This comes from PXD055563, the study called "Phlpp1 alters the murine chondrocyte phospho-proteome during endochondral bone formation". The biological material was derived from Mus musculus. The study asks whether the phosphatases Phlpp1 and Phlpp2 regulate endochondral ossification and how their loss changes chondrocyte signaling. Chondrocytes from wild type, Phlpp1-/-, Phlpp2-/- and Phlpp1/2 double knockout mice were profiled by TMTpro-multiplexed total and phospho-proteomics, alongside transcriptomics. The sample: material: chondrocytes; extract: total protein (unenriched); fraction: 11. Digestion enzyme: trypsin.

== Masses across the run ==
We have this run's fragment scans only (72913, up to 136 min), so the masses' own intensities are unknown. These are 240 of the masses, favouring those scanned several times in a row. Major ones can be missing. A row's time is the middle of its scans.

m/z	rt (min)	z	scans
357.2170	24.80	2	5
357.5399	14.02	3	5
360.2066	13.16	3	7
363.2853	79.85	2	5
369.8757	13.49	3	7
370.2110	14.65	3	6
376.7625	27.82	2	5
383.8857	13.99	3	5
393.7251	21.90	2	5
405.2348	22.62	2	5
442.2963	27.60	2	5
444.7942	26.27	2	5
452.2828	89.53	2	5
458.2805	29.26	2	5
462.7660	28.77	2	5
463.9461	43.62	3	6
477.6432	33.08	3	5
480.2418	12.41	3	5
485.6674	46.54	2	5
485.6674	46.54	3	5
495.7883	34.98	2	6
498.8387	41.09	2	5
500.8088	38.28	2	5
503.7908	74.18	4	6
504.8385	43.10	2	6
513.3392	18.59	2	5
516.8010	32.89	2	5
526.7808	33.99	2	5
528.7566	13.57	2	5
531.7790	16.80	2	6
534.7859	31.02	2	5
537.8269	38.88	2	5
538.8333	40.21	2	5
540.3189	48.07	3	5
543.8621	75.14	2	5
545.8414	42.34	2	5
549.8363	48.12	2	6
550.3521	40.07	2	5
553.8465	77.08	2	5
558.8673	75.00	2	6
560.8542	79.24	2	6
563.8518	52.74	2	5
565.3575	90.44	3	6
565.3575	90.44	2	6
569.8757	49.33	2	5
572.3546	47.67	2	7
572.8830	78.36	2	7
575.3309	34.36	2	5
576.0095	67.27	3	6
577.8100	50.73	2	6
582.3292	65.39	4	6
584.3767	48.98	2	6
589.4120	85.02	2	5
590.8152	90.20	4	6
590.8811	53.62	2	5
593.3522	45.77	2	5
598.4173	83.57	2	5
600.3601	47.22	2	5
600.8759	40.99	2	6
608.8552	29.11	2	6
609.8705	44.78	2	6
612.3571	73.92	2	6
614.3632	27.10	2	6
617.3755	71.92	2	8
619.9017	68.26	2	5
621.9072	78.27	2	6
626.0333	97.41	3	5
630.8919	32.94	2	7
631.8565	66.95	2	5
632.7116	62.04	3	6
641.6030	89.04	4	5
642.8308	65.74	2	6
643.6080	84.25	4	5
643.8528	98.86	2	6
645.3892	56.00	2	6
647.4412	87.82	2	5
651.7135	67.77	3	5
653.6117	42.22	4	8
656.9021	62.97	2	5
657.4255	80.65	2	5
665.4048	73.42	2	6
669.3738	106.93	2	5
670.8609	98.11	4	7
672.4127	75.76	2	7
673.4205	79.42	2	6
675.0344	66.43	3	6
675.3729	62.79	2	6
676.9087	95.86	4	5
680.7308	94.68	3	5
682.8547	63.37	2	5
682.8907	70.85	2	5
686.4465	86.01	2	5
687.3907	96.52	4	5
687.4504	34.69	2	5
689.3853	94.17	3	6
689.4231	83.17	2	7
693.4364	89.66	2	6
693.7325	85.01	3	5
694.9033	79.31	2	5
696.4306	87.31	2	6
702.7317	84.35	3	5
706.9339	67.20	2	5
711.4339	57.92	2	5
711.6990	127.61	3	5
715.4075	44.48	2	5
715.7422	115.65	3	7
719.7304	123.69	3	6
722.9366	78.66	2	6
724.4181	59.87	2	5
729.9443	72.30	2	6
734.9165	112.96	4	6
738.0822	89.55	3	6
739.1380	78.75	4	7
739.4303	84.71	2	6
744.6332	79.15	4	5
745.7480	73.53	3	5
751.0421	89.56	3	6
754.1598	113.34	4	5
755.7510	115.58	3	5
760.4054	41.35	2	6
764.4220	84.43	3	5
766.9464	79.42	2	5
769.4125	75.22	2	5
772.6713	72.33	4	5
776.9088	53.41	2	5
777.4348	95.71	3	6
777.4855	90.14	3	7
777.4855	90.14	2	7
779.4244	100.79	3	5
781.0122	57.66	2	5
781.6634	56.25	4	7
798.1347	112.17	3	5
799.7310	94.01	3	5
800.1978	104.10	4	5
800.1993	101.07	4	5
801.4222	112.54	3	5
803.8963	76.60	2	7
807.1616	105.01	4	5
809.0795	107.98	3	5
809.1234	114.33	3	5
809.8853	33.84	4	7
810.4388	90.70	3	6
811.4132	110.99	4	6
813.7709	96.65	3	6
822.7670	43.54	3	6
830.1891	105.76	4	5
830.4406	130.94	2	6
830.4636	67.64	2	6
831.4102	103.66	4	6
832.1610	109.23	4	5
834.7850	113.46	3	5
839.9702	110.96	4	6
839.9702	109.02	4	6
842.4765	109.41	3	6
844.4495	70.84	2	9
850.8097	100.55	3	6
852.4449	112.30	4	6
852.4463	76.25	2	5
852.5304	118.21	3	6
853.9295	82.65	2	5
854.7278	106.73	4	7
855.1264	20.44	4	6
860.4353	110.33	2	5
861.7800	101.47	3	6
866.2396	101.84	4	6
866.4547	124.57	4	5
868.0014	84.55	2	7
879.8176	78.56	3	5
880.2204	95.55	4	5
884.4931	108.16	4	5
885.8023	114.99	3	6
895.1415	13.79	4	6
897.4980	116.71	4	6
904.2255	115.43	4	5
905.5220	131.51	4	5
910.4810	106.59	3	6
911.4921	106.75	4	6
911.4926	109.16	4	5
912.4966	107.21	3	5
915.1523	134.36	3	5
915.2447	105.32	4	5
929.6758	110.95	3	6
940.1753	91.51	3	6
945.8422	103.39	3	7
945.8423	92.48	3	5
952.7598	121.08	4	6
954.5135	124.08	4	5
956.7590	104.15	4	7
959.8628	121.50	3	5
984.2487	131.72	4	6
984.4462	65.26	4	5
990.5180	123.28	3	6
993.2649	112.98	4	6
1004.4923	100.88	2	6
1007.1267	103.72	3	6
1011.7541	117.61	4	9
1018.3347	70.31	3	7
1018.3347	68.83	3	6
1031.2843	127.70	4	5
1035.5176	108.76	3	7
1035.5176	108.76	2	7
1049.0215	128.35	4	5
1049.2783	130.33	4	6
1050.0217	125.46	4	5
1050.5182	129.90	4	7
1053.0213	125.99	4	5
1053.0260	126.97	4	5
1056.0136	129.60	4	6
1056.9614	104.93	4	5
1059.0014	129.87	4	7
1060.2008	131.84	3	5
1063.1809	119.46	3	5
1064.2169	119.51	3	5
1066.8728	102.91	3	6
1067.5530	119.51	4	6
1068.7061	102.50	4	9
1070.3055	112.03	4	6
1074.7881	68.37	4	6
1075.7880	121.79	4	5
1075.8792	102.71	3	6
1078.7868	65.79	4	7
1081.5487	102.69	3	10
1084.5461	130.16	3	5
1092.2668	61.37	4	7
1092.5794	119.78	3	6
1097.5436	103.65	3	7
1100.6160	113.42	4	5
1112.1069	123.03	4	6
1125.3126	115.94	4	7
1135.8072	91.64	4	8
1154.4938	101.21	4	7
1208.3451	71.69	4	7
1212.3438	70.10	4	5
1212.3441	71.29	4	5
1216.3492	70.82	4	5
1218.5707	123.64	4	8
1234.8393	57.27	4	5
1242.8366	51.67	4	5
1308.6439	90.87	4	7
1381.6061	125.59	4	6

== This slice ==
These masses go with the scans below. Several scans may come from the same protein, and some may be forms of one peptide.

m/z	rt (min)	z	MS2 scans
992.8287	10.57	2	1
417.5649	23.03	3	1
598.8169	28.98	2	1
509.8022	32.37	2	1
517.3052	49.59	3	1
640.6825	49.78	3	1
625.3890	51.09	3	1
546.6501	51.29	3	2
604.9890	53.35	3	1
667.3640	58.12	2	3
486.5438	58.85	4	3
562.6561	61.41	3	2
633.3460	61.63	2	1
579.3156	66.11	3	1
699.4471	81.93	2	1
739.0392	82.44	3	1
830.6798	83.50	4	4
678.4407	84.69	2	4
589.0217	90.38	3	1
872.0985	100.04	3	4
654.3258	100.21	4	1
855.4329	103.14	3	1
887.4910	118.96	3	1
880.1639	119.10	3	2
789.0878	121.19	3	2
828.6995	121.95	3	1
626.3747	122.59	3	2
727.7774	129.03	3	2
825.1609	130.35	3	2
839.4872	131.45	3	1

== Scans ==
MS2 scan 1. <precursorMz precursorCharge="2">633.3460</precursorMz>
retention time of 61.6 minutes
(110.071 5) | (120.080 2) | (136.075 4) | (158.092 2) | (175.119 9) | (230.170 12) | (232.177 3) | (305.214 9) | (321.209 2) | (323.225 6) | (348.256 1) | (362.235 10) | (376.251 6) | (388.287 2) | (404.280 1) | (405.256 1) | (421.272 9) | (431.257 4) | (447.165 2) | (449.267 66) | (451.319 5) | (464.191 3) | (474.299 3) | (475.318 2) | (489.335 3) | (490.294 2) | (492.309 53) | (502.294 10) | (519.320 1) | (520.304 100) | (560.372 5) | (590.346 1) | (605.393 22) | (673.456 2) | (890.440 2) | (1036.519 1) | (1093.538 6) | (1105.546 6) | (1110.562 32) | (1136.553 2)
Peak identities: 175.119: y1 +R | 464.191: y3 +C(cam)E | 890.440: y7 | 376.251: b1 +(tmtpro)-A | 489.335: b2 +L | 560.372: b3 +A | 673.456: b4 +L | 158.092: y1-NH3 | 447.165: y3-NH3 | 348.256: a1 | 305.214: cleaved tag
Potential peptides:
  (tmtpro)-ALALEC(cam)ER: very likely, 90%
From: Uveal autoantigen with coiled-coil domains and ankyrin repeats (Uaca, Q8CGB3)

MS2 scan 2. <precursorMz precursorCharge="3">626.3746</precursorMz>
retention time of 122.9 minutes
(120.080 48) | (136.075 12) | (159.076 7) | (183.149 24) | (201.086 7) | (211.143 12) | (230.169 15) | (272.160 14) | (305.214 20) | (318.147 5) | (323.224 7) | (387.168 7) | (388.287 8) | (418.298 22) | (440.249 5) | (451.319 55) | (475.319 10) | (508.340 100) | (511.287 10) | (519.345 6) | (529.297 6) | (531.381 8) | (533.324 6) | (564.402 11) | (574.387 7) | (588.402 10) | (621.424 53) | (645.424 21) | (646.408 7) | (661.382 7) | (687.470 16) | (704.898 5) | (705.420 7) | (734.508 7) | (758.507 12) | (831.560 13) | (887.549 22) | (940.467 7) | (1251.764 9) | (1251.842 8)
Peak identities: 451.319: y1 +K(tmtpro) | 508.340: y2 +G | 621.424: y3 +L | 734.508: y4 +I | 831.560: y5 +P | 159.076: b2 +SA | 272.160: b3 +L | 529.297: b6 +ASV | 511.287: b6-H2O | 183.149: internal PI-CO | 211.143: internal PI | 318.147: internal IM(ox)G | 305.214: cleaved tag
Potential peptides:
  SALASVIM(ox)GLSPILGK(tmtpro): near certain, 99%
From: Serine/threonine-protein phosphatase 2A 65 kDa regulatory subunit A alpha isoform (Ppp2r1a, Q76MZ3)

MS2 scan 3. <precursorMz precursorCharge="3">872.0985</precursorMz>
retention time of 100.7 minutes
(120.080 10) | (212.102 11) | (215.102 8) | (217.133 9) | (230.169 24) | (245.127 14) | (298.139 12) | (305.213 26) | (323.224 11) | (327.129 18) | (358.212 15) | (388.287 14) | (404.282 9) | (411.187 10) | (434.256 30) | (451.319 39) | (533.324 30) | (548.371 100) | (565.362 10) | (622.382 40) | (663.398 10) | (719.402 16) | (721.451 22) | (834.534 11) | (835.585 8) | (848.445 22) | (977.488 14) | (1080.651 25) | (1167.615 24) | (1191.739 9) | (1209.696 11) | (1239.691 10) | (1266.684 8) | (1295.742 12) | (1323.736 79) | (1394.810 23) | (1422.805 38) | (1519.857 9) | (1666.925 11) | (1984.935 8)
Peak identities: 451.319: y1 +K(tmtpro) | 548.371: y2 +P | 663.398: y3 +D | 434.256: b1 +(tmtpro)-E | 533.324: b2 +V | 719.402: b3 +W | 848.445: b4 +E | 977.488: b5 +E | 327.129: internal DPN | 120.080: imm(F) | 305.213: cleaved tag
Potential peptides:
  (tmtpro)-EVWEETDGLDPNDFDPK(tmtpro): near certain, 99%
From: Nucleobindin-2 (Nucb2, P81117)
Likely also present: (tmtpro)-VK(tmtpro)EDENVPFLLVGNK(tmtpro), charge 3, m/z 871.85; its peaks: 565.362: y2 | 622.382: y3 | 721.451: y4 | 834.534: y5 | 1080.651: b4 | 1191.739: y8 | 1209.696: b5 | 1323.736: b6 | 1422.805: b7 | 1519.857: b8 | 1666.925: b9

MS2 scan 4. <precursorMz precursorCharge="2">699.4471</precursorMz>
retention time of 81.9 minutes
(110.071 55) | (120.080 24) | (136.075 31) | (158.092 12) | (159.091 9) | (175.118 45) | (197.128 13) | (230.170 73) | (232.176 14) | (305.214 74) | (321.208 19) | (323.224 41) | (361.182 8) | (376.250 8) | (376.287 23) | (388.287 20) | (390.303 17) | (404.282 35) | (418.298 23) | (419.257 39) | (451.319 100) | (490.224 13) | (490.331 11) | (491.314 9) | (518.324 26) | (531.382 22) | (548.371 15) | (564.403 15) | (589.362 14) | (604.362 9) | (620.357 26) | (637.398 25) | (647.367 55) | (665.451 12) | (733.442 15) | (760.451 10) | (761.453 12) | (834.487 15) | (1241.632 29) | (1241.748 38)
Peak identities: 451.319: y1 +K(tmtpro) | 564.403: y2 +L | 665.451: y3 +T | 404.282: b1 +(tmtpro)-V | 491.314: b2 +S | 620.357: b3 +E | 733.442: b4 +L | 834.487: b5 +T | 376.287: a1 | 305.214: cleaved tag
Potential peptides:
  (tmtpro)-VSELTLK(tmtpro): near certain, 99%
From: Uveal autoantigen with coiled-coil domains and ankyrin repeats (Uaca, Q8CGB3)

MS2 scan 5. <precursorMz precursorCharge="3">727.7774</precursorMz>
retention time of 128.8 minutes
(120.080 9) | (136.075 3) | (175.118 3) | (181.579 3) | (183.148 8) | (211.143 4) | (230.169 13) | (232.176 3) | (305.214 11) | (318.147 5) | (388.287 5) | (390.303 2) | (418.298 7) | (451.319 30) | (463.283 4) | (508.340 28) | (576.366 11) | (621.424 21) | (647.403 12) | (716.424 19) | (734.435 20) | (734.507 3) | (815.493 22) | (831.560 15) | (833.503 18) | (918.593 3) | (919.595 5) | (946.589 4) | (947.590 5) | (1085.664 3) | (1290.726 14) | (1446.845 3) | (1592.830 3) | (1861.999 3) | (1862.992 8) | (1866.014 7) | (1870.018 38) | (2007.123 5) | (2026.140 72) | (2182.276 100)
Against scan 2, the neutral mass is about 304.21 Da heavier. Recurring here: that scan's y1, y2, y3, y4 and y5. Moved by the same mass: that scan's b2 to 463.283, b3 to 576.366, b6 to 833.503.
Peak identities: 451.319: y1 +K(tmtpro) | 508.340: y2 +G | 621.424: y3 +L | 734.507: y4 +I | 831.560: y5 +P | 918.593: y6 +S | 463.283: b2 +(tmtpro)-SA | 576.366: b3 +L | 647.403: b4 +A | 734.435: b5 +S | 833.503: b6 +V | 946.589: b7 +I | 716.424: b5-H2O | 815.493: b6-H2O | 318.147: internal IM(ox)G | 305.214: cleaved tag
Potential peptides:
  (tmtpro)-SALASVIM(ox)GLSPILGK(tmtpro): near certain, 99%
From: Serine/threonine-protein phosphatase 2A 65 kDa regulatory subunit A alpha isoform (Ppp2r1a, Q76MZ3)

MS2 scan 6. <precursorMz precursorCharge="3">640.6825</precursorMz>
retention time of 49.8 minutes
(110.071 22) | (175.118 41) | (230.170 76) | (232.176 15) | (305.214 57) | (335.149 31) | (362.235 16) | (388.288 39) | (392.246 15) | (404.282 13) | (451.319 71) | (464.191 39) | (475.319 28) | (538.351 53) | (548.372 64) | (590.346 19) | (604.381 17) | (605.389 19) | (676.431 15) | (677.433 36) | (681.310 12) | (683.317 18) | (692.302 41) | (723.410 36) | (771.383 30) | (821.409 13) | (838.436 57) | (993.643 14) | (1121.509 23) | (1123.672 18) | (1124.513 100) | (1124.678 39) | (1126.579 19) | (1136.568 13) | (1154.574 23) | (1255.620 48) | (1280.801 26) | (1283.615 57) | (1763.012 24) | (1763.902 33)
Peak identities: 451.319: y1 +K(tmtpro) | 538.351: y2 +S | 723.410: b3 +(tmtpro)-RFD | 838.436: b4 +D | 1154.574: b7 +TSQ | 1283.615: b8 +E | 821.409: b4-NH3 | 1136.568: b7-H2O | 1126.579: a7 | 1255.620: a8 | 305.214: cleaved tag
Potential peptides:
  (tmtpro)-RFDDTSQEVSK(tmtpro): near certain, 99%
From: Uveal autoantigen with coiled-coil domains and ankyrin repeats (Uaca, Q8CGB3)

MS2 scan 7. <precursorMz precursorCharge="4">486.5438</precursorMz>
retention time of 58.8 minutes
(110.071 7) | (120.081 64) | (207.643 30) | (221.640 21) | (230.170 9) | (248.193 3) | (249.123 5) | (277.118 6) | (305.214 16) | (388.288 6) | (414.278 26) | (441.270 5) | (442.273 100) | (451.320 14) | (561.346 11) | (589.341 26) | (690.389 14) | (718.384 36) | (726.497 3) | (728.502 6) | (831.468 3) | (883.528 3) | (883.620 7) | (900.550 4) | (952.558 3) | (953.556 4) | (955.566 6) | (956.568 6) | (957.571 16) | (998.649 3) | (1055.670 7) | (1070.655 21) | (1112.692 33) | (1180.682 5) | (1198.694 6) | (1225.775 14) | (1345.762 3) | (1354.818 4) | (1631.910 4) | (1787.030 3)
Peak identities: 451.320: y1 +K(tmtpro) | 883.620: y2 +K(tmtpro) | 998.649: y3 +D | 1055.670: y4 +G | 1112.692: y5 +G | 1225.775: y6 +L | 1354.818: y7 +E | 442.273: b1 +(tmtpro)-H | 221.640: b1^2 | 589.341: b2 +F | 718.384: b3 +E | 831.468: b4 +L | 414.278: a1 | 561.346: a2 | 690.389: a3 | 249.123: internal FE-CO | 277.118: internal FE | 110.071: imm(H) | 120.081: imm(F) | 305.214: cleaved tag
Potential peptides:
  (tmtpro)-HFELGGDK(tmtpro)K(tmtpro): near certain, 99%
From: Large ribosomal subunit protein eL42 (Rpl36a, P83882)

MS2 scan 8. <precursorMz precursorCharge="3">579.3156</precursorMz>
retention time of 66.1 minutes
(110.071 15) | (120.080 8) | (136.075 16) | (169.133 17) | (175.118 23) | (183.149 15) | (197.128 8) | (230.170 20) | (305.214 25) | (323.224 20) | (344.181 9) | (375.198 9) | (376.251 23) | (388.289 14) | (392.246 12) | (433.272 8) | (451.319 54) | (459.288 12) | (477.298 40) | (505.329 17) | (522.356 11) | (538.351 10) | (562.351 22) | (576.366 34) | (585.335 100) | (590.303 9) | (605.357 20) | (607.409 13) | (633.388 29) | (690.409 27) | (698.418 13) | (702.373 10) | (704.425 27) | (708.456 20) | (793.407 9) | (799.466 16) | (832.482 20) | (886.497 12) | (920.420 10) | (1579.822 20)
Peak identities: 175.118: y1 +R | 375.198: y3 +AE | 585.335: y5 +PI | 698.418: y6 +I | 799.466: y7 +T | 886.497: y8 +S | 376.251: b1 +(tmtpro)-A | 477.298: b2 +T | 576.366: b3 +V | 690.409: b4 +N | 459.288: b2-H2O | 305.214: cleaved tag
Potential peptides:
  (tmtpro)-ATVNC(cam)STIPIAER: near certain, 99%
From: Nuclear pore complex protein Nup88 (Nup88, Q8CEC0)

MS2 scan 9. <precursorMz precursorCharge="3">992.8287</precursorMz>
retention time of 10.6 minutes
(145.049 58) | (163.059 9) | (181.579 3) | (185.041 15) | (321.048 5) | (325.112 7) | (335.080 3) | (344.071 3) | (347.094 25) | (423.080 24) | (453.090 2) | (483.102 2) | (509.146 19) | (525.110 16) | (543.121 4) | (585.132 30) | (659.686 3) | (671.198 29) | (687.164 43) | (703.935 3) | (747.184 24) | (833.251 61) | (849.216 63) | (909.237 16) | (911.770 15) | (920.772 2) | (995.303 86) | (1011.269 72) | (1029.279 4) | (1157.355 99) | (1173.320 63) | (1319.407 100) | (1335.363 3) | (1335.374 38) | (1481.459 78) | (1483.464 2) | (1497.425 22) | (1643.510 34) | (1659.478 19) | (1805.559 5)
Peak identities: -
Potential peptides: unidentified

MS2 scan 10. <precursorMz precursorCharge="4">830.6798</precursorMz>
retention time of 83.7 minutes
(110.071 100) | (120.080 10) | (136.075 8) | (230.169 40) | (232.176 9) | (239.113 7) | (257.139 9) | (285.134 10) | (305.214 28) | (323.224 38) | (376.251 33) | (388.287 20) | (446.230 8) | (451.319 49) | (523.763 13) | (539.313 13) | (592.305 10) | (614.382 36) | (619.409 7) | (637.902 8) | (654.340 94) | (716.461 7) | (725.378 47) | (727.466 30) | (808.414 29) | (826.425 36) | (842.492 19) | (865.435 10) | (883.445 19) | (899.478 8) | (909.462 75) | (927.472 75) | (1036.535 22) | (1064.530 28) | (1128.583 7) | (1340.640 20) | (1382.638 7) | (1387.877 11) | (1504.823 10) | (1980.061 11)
Peak identities: 451.319: y1 +K(tmtpro) | 614.382: y2 +Y | 727.466: y3 +I | 842.492: y4 +D | 637.902: y5^2 +K(tmtpro) | 1387.877: y6 +I | 1980.061: y11 | 1128.583: y13^2 +FE | 376.251: b1 +(tmtpro)-A | 539.313: b2 +Y | 654.340: b3 +D | 725.378: b4 +A | 826.425: b5 +T | 927.472: b6 +T | 1064.530: b7 +H | 1340.640: b9 +FE | 808.414: b5-H2O | 909.462: b6-H2O | 523.763: b7-H2O^2 | 899.478: a6 | 1036.535: a7 | 239.113: internal TH | 257.139: internal HF-CO | 285.134: internal HF | 110.071: imm(H) | 120.080: imm(F) | 136.075: imm(Y) | 305.214: cleaved tag
Potential peptides:
  (tmtpro)-AYDATTHFETTC(cam)DDIK(tmtpro)DIYK(tmtpro): near certain, 99%
From: Rab GDP dissociation inhibitor beta (Gdi2, Q61598)

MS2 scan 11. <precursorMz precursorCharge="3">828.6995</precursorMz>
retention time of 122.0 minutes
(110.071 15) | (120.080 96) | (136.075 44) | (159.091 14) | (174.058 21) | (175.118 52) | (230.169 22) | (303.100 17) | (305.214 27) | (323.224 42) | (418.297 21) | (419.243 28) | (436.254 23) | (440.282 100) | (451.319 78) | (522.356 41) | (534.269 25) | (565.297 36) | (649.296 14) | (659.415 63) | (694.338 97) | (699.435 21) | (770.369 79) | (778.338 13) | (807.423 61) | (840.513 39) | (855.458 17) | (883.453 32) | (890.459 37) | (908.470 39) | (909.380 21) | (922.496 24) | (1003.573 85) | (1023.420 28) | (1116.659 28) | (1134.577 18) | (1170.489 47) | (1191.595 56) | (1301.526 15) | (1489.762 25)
Peak identities: 175.118: y1 +R | 419.243: y3 +ML | 534.269: y4 +D | 649.296: y5 +D | 778.338: y6 +E | 909.380: y7 +M | 1023.420: y8 +N | 1170.489: y9 +F | 1301.526: y10 +M | 436.254: b1 +(tmtpro)-M | 565.297: b2 +E | 694.338: b3 +E | 807.423: b4 +L | 908.470: b5 +T | 890.459: b5-H2O | 120.080: imm(F) | 305.214: cleaved tag
Potential peptides:
  (tmtpro)-MEELTM(ox)QMFNMEDDMLR: very likely, 90%
  (tmtpro)-MEELTMQM(ox)FNMEDDMLR: long shot, 5%
The doubt is over which residue is modified.
From: Inhibitor of nuclear factor kappa-B kinase-interacting protein (Ikbip, Q9DBZ1)

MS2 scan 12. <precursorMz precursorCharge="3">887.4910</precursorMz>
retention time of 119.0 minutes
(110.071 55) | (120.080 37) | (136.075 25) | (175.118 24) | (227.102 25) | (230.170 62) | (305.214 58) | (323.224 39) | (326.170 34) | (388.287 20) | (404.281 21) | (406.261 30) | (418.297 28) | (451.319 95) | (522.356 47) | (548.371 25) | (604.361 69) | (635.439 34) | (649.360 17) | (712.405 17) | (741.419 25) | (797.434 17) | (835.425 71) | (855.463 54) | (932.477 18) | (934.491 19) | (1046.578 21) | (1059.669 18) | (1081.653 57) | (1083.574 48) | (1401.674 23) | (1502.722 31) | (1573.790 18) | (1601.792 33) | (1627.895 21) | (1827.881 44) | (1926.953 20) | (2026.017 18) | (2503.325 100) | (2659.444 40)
Peak identities: -
Potential peptides: unknown

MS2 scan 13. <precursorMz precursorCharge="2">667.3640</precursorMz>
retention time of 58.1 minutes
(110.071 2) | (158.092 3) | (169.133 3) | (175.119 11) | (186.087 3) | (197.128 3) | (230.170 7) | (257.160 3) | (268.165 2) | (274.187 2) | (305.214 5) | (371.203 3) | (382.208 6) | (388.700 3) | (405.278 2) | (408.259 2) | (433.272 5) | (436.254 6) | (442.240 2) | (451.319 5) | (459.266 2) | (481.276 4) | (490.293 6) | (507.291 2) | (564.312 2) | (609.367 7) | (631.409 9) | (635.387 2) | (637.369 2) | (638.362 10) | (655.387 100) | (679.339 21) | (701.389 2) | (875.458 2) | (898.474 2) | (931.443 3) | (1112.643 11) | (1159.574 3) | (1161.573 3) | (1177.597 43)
Peak identities: 175.119: y1 +R | 274.187: y2 +V | 459.266: y4 +AN | 655.387: y6 +PV | 898.474: y9 +AGD | 436.254: b1 +(tmtpro)-M | 507.291: b2 +A | 564.312: b3 +G | 679.339: b4 +D | 875.458: b6 +PV | 158.092: y1-NH3 | 257.160: y2-NH3 | 371.203: y3-NH3 | 442.240: y4-NH3 | 638.362: y6-NH3 | 408.259: a1 | 169.133: internal PV-CO | 186.087: internal AN | 197.128: internal PV | 268.165: internal PVA | 382.208: internal PVAN | 481.276: internal PVANV | 305.214: cleaved tag
Potential peptides:
  (tmtpro)-MAGDPVANVR: near certain, 99%
From: Serine/threonine-protein phosphatase 2A 65 kDa regulatory subunit A alpha isoform (Ppp2r1a, Q76MZ3)

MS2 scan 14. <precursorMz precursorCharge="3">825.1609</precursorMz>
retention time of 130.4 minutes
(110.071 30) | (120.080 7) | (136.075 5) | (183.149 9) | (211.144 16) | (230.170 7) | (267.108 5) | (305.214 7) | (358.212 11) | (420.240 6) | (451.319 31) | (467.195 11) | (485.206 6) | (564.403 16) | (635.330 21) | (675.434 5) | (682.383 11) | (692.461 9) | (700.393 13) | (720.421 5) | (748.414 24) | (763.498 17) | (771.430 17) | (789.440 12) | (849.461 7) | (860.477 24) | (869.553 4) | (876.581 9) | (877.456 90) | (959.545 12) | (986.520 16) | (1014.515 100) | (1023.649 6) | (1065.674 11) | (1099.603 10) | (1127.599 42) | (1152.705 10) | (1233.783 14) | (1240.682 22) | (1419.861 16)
Peak identities: 451.319: y1 +K(tmtpro) | 564.403: y2 +L | 692.461: y3 +Q | 763.498: y4 +A | 876.581: y5 +L | 1023.649: y6 +F | 1233.783: y8 +PL | 420.240: b1 +(tmtpro)-D | 635.330: b3 +NT | 748.414: b4 +I | 877.456: b5 +E | 1014.515: b6 +H | 1127.599: b7 +L | 1240.682: b8 +L | 675.434: y3-NH3 | 720.421: a4 | 849.461: a5 | 986.520: a6 | 1099.603: a7 | 183.149: internal LP-CO | 211.144: internal LP | 267.108: internal EH | 358.212: internal PLF | 110.071: imm(H) | 120.080: imm(F) | 305.214: cleaved tag
Potential peptides:
  (tmtpro)-DNTIEHLLPLFLAQLK(tmtpro): near certain, 99%
From: Serine/threonine-protein phosphatase 2A 65 kDa regulatory subunit A alpha isoform (Ppp2r1a, Q76MZ3)

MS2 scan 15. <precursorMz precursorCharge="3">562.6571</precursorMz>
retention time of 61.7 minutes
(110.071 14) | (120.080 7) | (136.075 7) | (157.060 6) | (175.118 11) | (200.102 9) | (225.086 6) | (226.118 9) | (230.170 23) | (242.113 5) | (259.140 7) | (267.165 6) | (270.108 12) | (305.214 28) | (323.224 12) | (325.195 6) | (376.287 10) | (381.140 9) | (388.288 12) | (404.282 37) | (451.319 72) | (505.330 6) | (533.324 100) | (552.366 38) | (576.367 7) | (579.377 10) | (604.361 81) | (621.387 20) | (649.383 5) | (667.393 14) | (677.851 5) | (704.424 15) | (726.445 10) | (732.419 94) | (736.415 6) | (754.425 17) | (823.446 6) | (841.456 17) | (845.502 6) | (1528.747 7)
Peak identities: 451.319: y1 +K(tmtpro) | 552.366: y2 +T | 667.393: y3 +D | 754.425: y4 +S | 841.456: y5 +S | 404.282: b1 +(tmtpro)-V | 533.324: b2 +E | 604.361: b3 +A | 732.419: b4 +Q | 845.502: b5 +L | 649.383: y3-H2O | 325.195: y3-H2O^2 | 736.415: y4-H2O | 823.446: y5-H2O | 376.287: a1 | 505.330: a2 | 576.367: a3 | 704.424: a4 | 200.102: internal AQ | 305.214: cleaved tag
Potential peptides:
  (tmtpro)-VEAQLSSDTK(tmtpro): near certain, 99%
From: Inhibitor of nuclear factor kappa-B kinase-interacting protein (Ikbip, Q9DBZ1)

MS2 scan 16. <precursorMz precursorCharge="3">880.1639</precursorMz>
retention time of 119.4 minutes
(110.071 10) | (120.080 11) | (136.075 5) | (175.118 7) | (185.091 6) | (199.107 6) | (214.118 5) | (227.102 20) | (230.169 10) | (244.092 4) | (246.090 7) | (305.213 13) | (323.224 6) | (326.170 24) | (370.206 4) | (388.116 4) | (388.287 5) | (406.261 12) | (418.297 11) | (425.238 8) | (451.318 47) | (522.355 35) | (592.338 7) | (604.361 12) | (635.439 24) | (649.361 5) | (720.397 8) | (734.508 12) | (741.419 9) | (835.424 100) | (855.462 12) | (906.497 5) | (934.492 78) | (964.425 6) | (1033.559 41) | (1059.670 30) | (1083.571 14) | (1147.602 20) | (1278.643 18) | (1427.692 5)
Peak identities: 451.318: y1 +K(tmtpro) | 522.355: y2 +A | 635.439: y3 +L | 734.508: y4 +V | 1059.670: y7 +PEV | 406.261: b1 +(tmtpro)-T | 592.338: b2 +W | 649.361: b3 +G | 720.397: b4 +A | 835.424: b5 +D | 934.492: b6 +V | 1033.559: b7 +V | 1147.602: b8 +N | 1278.643: b9 +M | 906.497: a6 | 199.107: internal PE-CO | 214.118: internal VN | 227.102: internal PE | 244.092: internal GAD | 246.090: internal NM | 326.170: internal VPE | 425.238: internal VPEV | 305.213: cleaved tag
Potential peptides:
  (tmtpro)-TWGADVVNMTTVPEVVLAK(tmtpro): near certain, 99%
From: S-methyl-5'-thioadenosine phosphorylase (Mtap, Q9CQ65)

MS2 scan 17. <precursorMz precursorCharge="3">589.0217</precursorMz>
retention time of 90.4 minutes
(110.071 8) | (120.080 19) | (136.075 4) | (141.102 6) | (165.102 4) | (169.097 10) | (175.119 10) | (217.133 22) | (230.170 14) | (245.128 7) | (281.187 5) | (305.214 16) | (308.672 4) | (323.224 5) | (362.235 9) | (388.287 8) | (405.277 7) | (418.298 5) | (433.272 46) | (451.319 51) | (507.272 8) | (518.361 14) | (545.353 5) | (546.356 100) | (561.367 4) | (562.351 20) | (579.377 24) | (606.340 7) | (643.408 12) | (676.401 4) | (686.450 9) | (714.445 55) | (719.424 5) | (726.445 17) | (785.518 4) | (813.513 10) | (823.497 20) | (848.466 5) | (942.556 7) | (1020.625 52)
Peak identities: 451.319: y1 +K(tmtpro) | 579.377: y2 +Q | 726.445: y3 +F | 823.497: y4 +P | 362.235: b1 +(tmtpro)-G | 433.272: b2 +A | 546.356: b3 +L | 643.408: b4 +P | 714.445: b5 +A | 813.513: b6 +V | 942.556: b7 +E | 561.367: y2-H2O | 562.351: y2-NH3 | 405.277: a2 | 518.361: a3 | 686.450: a5 | 785.518: a6 | 141.102: internal PA-CO | 169.097: internal PA | 217.133: internal PF-CO | 245.128: internal PF | 120.080: imm(F) | 305.214: cleaved tag
Potential peptides:
  (tmtpro)-GALPAVEPFQK(tmtpro): near certain, 99%
From: DNA-directed RNA polymerases I and III subunit RPAC2 (Polr1d, P97304)

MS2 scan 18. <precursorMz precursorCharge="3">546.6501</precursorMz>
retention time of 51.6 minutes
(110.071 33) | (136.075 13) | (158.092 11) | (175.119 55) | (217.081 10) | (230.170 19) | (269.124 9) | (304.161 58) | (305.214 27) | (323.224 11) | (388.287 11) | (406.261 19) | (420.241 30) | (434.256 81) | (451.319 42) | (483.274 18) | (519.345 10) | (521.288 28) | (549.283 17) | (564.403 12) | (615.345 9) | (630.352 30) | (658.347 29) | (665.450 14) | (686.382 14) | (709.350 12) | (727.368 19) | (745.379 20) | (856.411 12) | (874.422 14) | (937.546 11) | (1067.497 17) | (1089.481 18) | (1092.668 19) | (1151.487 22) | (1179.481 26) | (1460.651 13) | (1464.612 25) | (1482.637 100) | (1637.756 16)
Peak identities: 451.319: y1 +K(tmtpro) | 564.403: y2 +L | 665.450: y3 +T | 420.241: b1 +(tmtpro)-D | 521.288: b2 +T | 658.347: b3 +H | 745.379: b4 +S | 874.422: b5 +E | 727.368: b4-H2O | 856.411: b5-H2O | 630.352: a3 | 110.071: imm(H) | 305.214: cleaved tag
Potential peptides:
  (tmtpro)-DTHSEVTLK(tmtpro): near certain, 99%
From: Inhibitor of nuclear factor kappa-B kinase-interacting protein (Ikbip, Q9DBZ1)

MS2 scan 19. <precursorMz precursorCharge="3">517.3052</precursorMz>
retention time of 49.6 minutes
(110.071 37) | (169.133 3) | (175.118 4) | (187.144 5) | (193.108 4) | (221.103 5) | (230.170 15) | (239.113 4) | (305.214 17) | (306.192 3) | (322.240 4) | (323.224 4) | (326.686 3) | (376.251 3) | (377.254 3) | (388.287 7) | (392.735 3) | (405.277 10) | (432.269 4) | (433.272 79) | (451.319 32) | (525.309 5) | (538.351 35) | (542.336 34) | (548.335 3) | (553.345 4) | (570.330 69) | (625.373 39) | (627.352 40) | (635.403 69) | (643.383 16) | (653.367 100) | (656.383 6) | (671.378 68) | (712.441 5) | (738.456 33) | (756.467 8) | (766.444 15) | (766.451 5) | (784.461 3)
Peak identities: 451.319: y1 +K(tmtpro) | 538.351: y2 +S | 635.403: y3 +P | 766.444: y4 +M | 433.272: b1 +(tmtpro)-Q | 570.330: b2 +H | 671.378: b3 +T | 784.461: b4 +I | 392.735: b4^2 | 653.367: b3-H2O | 766.451: b4-H2O | 405.277: a1 | 542.336: a2 | 643.383: a3 | 756.467: a4 | 221.103: internal HT-H2O | 239.113: internal HT | 110.071: imm(H) | 305.214: cleaved tag
Potential peptides:
  (tmtpro)-QHTIMPSK(tmtpro): near certain, 99%
From: S-methyl-5'-thioadenosine phosphorylase (Mtap, Q9CQ65)

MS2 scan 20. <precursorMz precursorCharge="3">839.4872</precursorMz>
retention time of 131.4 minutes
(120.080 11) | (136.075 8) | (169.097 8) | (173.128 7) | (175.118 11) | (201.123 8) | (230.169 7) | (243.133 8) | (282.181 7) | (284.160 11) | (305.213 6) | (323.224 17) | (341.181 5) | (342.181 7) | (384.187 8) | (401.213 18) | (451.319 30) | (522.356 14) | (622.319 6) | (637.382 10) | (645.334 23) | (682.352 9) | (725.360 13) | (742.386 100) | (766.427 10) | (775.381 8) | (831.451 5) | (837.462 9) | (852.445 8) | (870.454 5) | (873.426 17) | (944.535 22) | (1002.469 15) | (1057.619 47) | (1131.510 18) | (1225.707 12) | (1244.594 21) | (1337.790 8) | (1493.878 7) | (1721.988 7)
Peak identities: 451.319: y1 +K(tmtpro) | 522.356: y2 +A | 637.382: y3 +D | 766.427: y4 +E | 837.462: y5 +A | 831.451: b5 | 944.535: b6 +L | 1057.619: b7 +L | 1225.707: b9 +PA | 282.181: internal LPA | 305.213: cleaved tag
Potential peptides:
  (tmtpro)-Q(-nh3)LSQSLLPAIVELAEDAK(tmtpro): long shot, 35%
  (tmtpro)-QLSQ(-nh3)SLLPAIVELAEDAK(tmtpro): long shot, 35%
The doubt is over which residue is modified.
From: Serine/threonine-protein phosphatase 2A 65 kDa regulatory subunit A alpha isoform (Ppp2r1a, Q76MZ3) (or a close relative), if the peptide is right

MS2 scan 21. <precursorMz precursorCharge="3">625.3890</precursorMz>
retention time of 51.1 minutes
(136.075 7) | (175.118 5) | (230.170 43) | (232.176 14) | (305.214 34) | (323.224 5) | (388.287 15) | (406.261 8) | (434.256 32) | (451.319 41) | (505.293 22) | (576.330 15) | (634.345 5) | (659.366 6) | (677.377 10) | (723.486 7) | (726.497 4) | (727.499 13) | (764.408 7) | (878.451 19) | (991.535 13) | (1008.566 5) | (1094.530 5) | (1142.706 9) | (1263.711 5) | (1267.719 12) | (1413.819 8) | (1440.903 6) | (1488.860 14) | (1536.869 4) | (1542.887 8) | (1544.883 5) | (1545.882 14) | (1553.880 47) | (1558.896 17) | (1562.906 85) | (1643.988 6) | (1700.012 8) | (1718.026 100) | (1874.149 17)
Peak identities: 451.319: y1 +K(tmtpro) | 1440.903: y8 | 434.256: b1 +(tmtpro)-E | 505.293: b2 +A | 576.330: b3 +A | 677.377: b4 +T | 764.408: b5 +S | 878.451: b6 +N | 991.535: b7 +L | 659.366: b4-H2O | 406.261: a1 | 1874.149: precursor | 305.214: cleaved tag
Potential peptides:
  (tmtpro)-EAATSNLK(tmtpro)K(tmtpro): near certain, 99%
From: Serine/threonine-protein phosphatase 2A 65 kDa regulatory subunit A alpha isoform (Ppp2r1a, Q76MZ3)

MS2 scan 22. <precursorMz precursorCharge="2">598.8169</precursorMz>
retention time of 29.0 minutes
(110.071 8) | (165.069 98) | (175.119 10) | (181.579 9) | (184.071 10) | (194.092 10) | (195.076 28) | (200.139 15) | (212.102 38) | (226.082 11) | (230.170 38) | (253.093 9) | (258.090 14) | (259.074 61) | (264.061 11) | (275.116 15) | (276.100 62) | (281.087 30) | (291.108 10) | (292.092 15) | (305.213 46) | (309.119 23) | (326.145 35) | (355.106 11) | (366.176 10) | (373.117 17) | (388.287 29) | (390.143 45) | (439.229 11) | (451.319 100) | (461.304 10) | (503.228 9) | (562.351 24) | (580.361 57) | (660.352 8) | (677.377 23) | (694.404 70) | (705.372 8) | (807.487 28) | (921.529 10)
Peak identities: 451.319: y1 +K(tmtpro) | 580.361: y2 +E | 694.404: y3 +N | 807.487: y4 +L | 921.529: y5 +N | 276.100: b2 +M(ox)Q | 390.143: b3 +N | 503.228: b4 +L | 562.351: y2-H2O | 677.377: y3-NH3 | 212.102: b2-CH4SO | 258.090: b2-H2O | 259.074: b2-NH3 | 326.145: b3-CH4SO | 373.117: b3-NH3 | 439.229: b4-CH4SO | 305.213: cleaved tag
Potential peptides:
  M(ox)QNLNEK(tmtpro): near certain, 99%
From: Inhibitor of nuclear factor kappa-B kinase-interacting protein (Ikbip, Q9DBZ1)

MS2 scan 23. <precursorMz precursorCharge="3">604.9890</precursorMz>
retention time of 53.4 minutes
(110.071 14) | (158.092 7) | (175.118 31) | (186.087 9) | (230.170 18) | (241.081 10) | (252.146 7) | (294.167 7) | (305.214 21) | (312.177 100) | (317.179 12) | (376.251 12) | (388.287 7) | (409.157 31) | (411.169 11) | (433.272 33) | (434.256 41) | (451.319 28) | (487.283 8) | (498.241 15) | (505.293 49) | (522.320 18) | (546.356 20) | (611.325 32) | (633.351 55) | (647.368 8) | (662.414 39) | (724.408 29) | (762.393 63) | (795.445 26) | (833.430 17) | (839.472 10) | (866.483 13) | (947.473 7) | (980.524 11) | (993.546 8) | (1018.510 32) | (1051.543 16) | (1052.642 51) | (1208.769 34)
Peak identities: 175.118: y1 +R | 312.177: y2 +H | 498.241: y4 +AD | 611.325: y5 +L | 724.408: y6 +I | 795.445: y7 +A | 866.483: y8 +A | 980.524: y9 +N | 434.256: b1 +(tmtpro)-E | 505.293: b2 +A | 633.351: b3 +Q | 762.393: b4 +E | 833.430: b5 +A | 947.473: b6 +N | 1018.510: b7 +A | 158.092: y1-NH3 | 294.167: y2-H2O | 487.283: b2-H2O | 186.087: internal AN | 110.071: imm(H) | 305.214: cleaved tag
Potential peptides:
  (tmtpro)-EAQEANAAILADHR: near certain, 99%
From: Uveal autoantigen with coiled-coil domains and ankyrin repeats (Uaca, Q8CGB3)

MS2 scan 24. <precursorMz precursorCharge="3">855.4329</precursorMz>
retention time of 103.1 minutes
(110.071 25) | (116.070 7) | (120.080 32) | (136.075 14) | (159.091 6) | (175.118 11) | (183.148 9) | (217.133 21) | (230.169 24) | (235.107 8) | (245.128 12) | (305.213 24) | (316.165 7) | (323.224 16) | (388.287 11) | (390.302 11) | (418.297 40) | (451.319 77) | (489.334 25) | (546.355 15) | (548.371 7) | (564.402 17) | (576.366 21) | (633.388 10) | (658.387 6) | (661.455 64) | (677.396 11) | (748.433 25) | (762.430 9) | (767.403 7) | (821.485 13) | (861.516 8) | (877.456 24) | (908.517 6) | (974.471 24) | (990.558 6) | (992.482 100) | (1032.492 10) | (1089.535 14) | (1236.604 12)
Peak identities: 451.319: y1 +K(tmtpro) | 564.402: y2 +I | 661.455: y3 +P | 821.485: y4 +C(cam) | 908.517: y5 +S | 418.297: b1 +(tmtpro)-L | 489.334: b2 +A | 576.366: b3 +S | 633.388: b4 +G | 762.430: b5 +E | 877.456: b6 +D | 992.482: b7 +D | 1089.535: b8 +P | 1236.604: b9 +F | 974.471: b7-H2O | 390.302: a1 | 548.371: a3 | 217.133: internal PF-CO | 235.107: internal FS | 245.128: internal PF | 316.165: internal PFA | 120.080: imm(F) | 305.213: cleaved tag
Potential peptides:
  (tmtpro)-LASGEDDPFASDFSC(cam)PIK(tmtpro): near certain, 99%
From: Nuclear pore complex protein Nup88 (Nup88, Q8CEC0)

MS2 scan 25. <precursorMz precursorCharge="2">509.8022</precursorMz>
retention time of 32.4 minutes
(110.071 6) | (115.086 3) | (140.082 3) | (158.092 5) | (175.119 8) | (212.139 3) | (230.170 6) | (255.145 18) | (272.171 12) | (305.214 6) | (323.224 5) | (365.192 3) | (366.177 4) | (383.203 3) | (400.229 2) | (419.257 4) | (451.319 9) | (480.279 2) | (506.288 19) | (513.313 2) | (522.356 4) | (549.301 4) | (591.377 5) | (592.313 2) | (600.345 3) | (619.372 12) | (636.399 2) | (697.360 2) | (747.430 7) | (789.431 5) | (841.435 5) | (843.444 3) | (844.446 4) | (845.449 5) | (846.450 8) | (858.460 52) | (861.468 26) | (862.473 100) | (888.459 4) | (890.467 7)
Peak identities: 175.119: y1 +R | 272.171: y2 +P | 400.229: y4 +AG | 513.313: y5 +L | 600.345: y6 +S | 419.257: b1 +(tmtpro)-N | 506.288: b2 +S | 619.372: b3 +L | 747.430: b5 +AG | 158.092: y1-NH3 | 255.145: y2-NH3 | 383.203: y4-NH3 | 591.377: a3 | 305.214: cleaved tag
Potential peptides:
  (tmtpro)-NSLAGPR: toss-up, 55%
  (tmtpro)-NSALGPR: long shot, 15%
Two adjacent residues could be the other way round.

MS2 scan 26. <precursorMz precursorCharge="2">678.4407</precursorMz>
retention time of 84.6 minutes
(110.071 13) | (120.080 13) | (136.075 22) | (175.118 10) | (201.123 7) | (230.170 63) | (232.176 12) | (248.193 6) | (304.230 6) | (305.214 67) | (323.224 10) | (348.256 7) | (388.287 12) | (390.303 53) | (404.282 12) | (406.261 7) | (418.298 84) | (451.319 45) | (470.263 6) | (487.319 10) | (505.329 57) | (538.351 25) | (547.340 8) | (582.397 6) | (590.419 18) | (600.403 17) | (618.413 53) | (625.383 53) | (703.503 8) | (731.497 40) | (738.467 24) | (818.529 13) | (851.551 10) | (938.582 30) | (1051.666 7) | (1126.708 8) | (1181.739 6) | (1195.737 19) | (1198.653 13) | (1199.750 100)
Peak identities: 451.319: y1 +K(tmtpro) | 538.351: y2 +S | 625.383: y3 +S | 738.467: y4 +I | 851.551: y5 +L | 938.582: y6 +S | 418.298: b1 +(tmtpro)-I | 505.329: b2 +S | 618.413: b3 +L | 731.497: b4 +I | 818.529: b5 +S | 487.319: b2-H2O | 600.403: b3-H2O | 390.303: a1 | 590.419: a3 | 703.503: a4 | 201.123: internal SL | 305.214: cleaved tag
Potential peptides:
  (tmtpro)-ISLISSK(tmtpro): near certain, 99%
From: Inhibitor of nuclear factor kappa-B kinase-interacting protein (Ikbip, Q9DBZ1)

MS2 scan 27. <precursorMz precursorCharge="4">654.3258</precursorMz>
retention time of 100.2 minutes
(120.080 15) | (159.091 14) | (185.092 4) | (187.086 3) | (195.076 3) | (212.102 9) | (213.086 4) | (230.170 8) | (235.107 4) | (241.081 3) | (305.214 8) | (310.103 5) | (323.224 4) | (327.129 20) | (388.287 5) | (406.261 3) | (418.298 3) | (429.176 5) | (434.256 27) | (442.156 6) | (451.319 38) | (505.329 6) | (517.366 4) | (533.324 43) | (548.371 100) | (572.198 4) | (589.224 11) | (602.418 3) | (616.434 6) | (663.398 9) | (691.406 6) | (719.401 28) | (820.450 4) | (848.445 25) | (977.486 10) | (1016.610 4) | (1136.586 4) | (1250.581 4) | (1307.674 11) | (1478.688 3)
Same neutral mass as scan 3, in a different charge state and at about the same time. The peaks in common include scan 3's b1, b2, b3, b4, b5, y1, y2 and y3.
Peak identities: 451.319: y1 +K(tmtpro) | 548.371: y2 +P | 663.398: y3 +D | 1136.586: y7 | 434.256: b1 +(tmtpro)-E | 533.324: b2 +V | 719.401: b3 +W | 848.445: b4 +E | 977.486: b5 +E | 1250.581: b8 +TDG | 1478.688: b10 +LD | 406.261: a1 | 505.329: a2 | 691.406: a3 | 820.450: a4 | 185.092: internal DP-CO | 212.102: internal PN | 213.086: internal DP | 327.129: internal DPN | 442.156: internal DPND | 589.224: internal PNDFD | 120.080: imm(F) | 159.091: imm(W) | 305.214: cleaved tag
Potential peptides:
  (tmtpro)-EVWEETDGLDPNDFDPK(tmtpro): near certain, 99%
From: Nucleobindin-2 (Nucb2, P81117)

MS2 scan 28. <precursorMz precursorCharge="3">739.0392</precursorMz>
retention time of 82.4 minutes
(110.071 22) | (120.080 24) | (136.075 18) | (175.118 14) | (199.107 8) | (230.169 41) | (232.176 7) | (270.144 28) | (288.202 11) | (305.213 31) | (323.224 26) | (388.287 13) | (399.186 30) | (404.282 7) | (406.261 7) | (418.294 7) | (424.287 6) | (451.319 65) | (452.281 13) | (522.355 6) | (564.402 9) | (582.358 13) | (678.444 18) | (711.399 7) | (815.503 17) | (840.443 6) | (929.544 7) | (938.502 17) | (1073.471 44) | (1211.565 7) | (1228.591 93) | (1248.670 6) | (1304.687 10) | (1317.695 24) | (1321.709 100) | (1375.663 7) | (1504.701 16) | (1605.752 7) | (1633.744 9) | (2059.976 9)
Peak identities: 451.319: y1 +K(tmtpro) | 582.358: y2 +M | 711.399: y3 +E | 840.443: y4 +E | 1228.591: b8 | 1375.663: b9 +F | 1504.701: b10 +E | 1633.744: b11 +E | 1211.565: b8-NH3 | 1605.752: a11 | 120.080: imm(F) | 305.213: cleaved tag
Potential peptides:
  (tmtpro)-RMTGSEFDFEEMK(tmtpro): very likely, 90%
From: Rab GDP dissociation inhibitor beta (Gdi2, Q61598)

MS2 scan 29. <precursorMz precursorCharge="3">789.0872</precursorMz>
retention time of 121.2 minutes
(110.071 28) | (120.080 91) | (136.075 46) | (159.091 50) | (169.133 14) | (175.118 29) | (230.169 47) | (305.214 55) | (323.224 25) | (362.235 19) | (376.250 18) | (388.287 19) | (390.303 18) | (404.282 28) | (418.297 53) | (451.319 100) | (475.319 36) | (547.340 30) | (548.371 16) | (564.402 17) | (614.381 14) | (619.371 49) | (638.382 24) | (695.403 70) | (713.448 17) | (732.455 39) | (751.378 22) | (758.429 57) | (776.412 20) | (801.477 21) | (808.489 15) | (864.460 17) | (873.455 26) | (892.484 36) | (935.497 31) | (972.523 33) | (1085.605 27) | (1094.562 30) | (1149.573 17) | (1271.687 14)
Peak identities: 175.118: y1 +R | 758.429: y6 | 873.455: y7 +D | 972.523: y8 +V | 1085.605: y9 +L | 1271.687: y10 +W | 418.297: b1 +(tmtpro)-L | 619.371: b3 +NS | 732.455: b4 +L | 892.484: b5 +C(cam) | 1094.562: b7 +MA | 390.303: a1 | 110.071: imm(H) | 136.075: imm(Y) | 159.091: imm(W) | 305.214: cleaved tag
Potential peptides:
  (tmtpro)-LNSLC(cam)MAWLVDHVYAIR: near certain, 99%
From: Serine/threonine-protein phosphatase 2A 65 kDa regulatory subunit A alpha isoform (Ppp2r1a, Q76MZ3) (or a close relative)

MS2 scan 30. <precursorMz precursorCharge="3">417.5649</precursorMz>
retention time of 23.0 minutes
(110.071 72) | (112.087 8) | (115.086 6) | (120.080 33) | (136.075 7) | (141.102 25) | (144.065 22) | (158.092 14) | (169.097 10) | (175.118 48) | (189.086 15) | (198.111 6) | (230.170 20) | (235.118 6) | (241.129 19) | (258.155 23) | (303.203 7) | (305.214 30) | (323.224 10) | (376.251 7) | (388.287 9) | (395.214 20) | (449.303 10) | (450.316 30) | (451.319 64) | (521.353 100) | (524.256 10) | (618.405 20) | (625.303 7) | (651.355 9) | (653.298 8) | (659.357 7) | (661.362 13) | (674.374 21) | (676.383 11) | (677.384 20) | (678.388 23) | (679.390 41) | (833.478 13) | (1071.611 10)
Peak identities: 451.319: y1 +K(tmtpro) | 258.155: b2 +TR | 395.214: b3 +H | 198.111: b3^2 | 524.256: b4 +E | 653.298: b5 +E | 241.129: b2-NH3 | 625.303: a5 | 110.071: imm(H) | 112.087: imm(R-NH3) | 120.080: imm(F) | 305.214: cleaved tag
Potential peptides:
  TRHEEFK(tmtpro): near certain, 98%
From: Nucleobindin-2 (Nucb2, P81117)

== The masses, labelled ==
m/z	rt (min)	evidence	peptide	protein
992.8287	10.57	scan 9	not assigned	-
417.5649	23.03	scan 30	TRHEEFK(tmtpro)	Nucb2
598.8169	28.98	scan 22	M(ox)QNLNEK(tmtpro)	Ikbip
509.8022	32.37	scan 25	(tmtpro)-NSLAGPR (uncertain)	-
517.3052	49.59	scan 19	(tmtpro)-QHTIMPSK(tmtpro)	Mtap
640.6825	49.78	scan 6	(tmtpro)-RFDDTSQEVSK(tmtpro)	Uaca
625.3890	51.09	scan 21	(tmtpro)-EAATSNLK(tmtpro)K(tmtpro)	Ppp2r1a
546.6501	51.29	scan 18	(tmtpro)-DTHSEVTLK(tmtpro)	Ikbip
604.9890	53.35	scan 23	(tmtpro)-EAQEANAAILADHR	Uaca
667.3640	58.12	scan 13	(tmtpro)-MAGDPVANVR	Ppp2r1a
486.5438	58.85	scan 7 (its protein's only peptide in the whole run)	(tmtpro)-HFELGGDK(tmtpro)K(tmtpro)	Rpl36a (rests on one peptide)
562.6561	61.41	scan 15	(tmtpro)-VEAQLSSDTK(tmtpro)	Ikbip
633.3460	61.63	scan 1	(tmtpro)-ALALEC(cam)ER	Uaca
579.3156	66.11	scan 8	(tmtpro)-ATVNC(cam)STIPIAER	Nup88
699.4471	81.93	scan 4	(tmtpro)-VSELTLK(tmtpro)	Uaca
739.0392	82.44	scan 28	(tmtpro)-RMTGSEFDFEEMK(tmtpro)	Gdi2
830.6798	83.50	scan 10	(tmtpro)-AYDATTHFETTC(cam)DDIK(tmtpro)DIYK(tmtpro)	Gdi2
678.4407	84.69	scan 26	(tmtpro)-ISLISSK(tmtpro)	Ikbip
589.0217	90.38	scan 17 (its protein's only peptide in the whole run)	(tmtpro)-GALPAVEPFQK(tmtpro)	Polr1d (rests on one peptide)
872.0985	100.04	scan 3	(tmtpro)-EVWEETDGLDPNDFDPK(tmtpro)	Nucb2
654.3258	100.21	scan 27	(tmtpro)-EVWEETDGLDPNDFDPK(tmtpro)	Nucb2
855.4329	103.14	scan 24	(tmtpro)-LASGEDDPFASDFSC(cam)PIK(tmtpro)	Nup88
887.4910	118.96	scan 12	not assigned	-
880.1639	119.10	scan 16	(tmtpro)-TWGADVVNMTTVPEVVLAK(tmtpro)	Mtap
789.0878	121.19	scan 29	(tmtpro)-LNSLC(cam)MAWLVDHVYAIR	Ppp2r1a (or a close relative)
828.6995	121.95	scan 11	(tmtpro)-MEELTM(ox)QMFNMEDDMLR (site uncertain)	Ikbip
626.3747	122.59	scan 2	SALASVIM(ox)GLSPILGK(tmtpro)	Ppp2r1a
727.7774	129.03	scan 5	(tmtpro)-SALASVIM(ox)GLSPILGK(tmtpro)	Ppp2r1a
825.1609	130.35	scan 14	(tmtpro)-DNTIEHLLPLFLAQLK(tmtpro)	Ppp2r1a
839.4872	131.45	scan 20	(tmtpro)-Q(-nh3)LSQSLLPAIVELAEDAK(tmtpro) (only a guess)	Ppp2r1a (or a close relative), if the peptide is right

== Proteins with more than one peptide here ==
- Scans 1, 4, 6 and 23: 4 peptides of Uveal autoantigen with coiled-coil domains and ankyrin repeats (Uaca, Q8CGB3). These scans cover residues 481-488, 707-713, 891-901 and 943-956 of its 1411 residues.
- Scans 2, 5, 13, 14, 21 and 29: 5 peptides of Serine/threonine-protein phosphatase 2A 65 kDa regulatory subunit A alpha isoform (Ppp2r1a, Q76MZ3). These scans cover residues 343-374, 443-468 and 528-537 of its 589 residues. 1 of the peptides could also come from a close relative. Scan 20 may belong here too.
- Scans 3, 27 and 30: 2 peptides of Nucleobindin-2 (Nucb2, P81117). These scans cover residues 172-178 and 231-247 of its 420 residues.
- Scans 8 and 24: 2 peptides of Nuclear pore complex protein Nup88 (Nup88, Q8CEC0). These scans cover residues 153-165 and 378-395 of its 753 residues.
- Scans 10 and 28: 2 peptides of Rab GDP dissociation inhibitor beta (Gdi2, Q61598). These scans cover residues 403-435 of its 445 residues.
- Scans 11, 15, 18, 22 and 26: 5 peptides of Inhibitor of nuclear factor kappa-B kinase-interacting protein (Ikbip, Q9DBZ1). These scans cover residues 90-96, 142-148, 176-184, 224-233 and 294-310 of its 373 residues.
- Scans 16 and 19: 2 peptides of S-methyl-5'-thioadenosine phosphorylase (Mtap, Q9CQ65). These scans cover residues 64-71 and 188-206 of its 283 residues.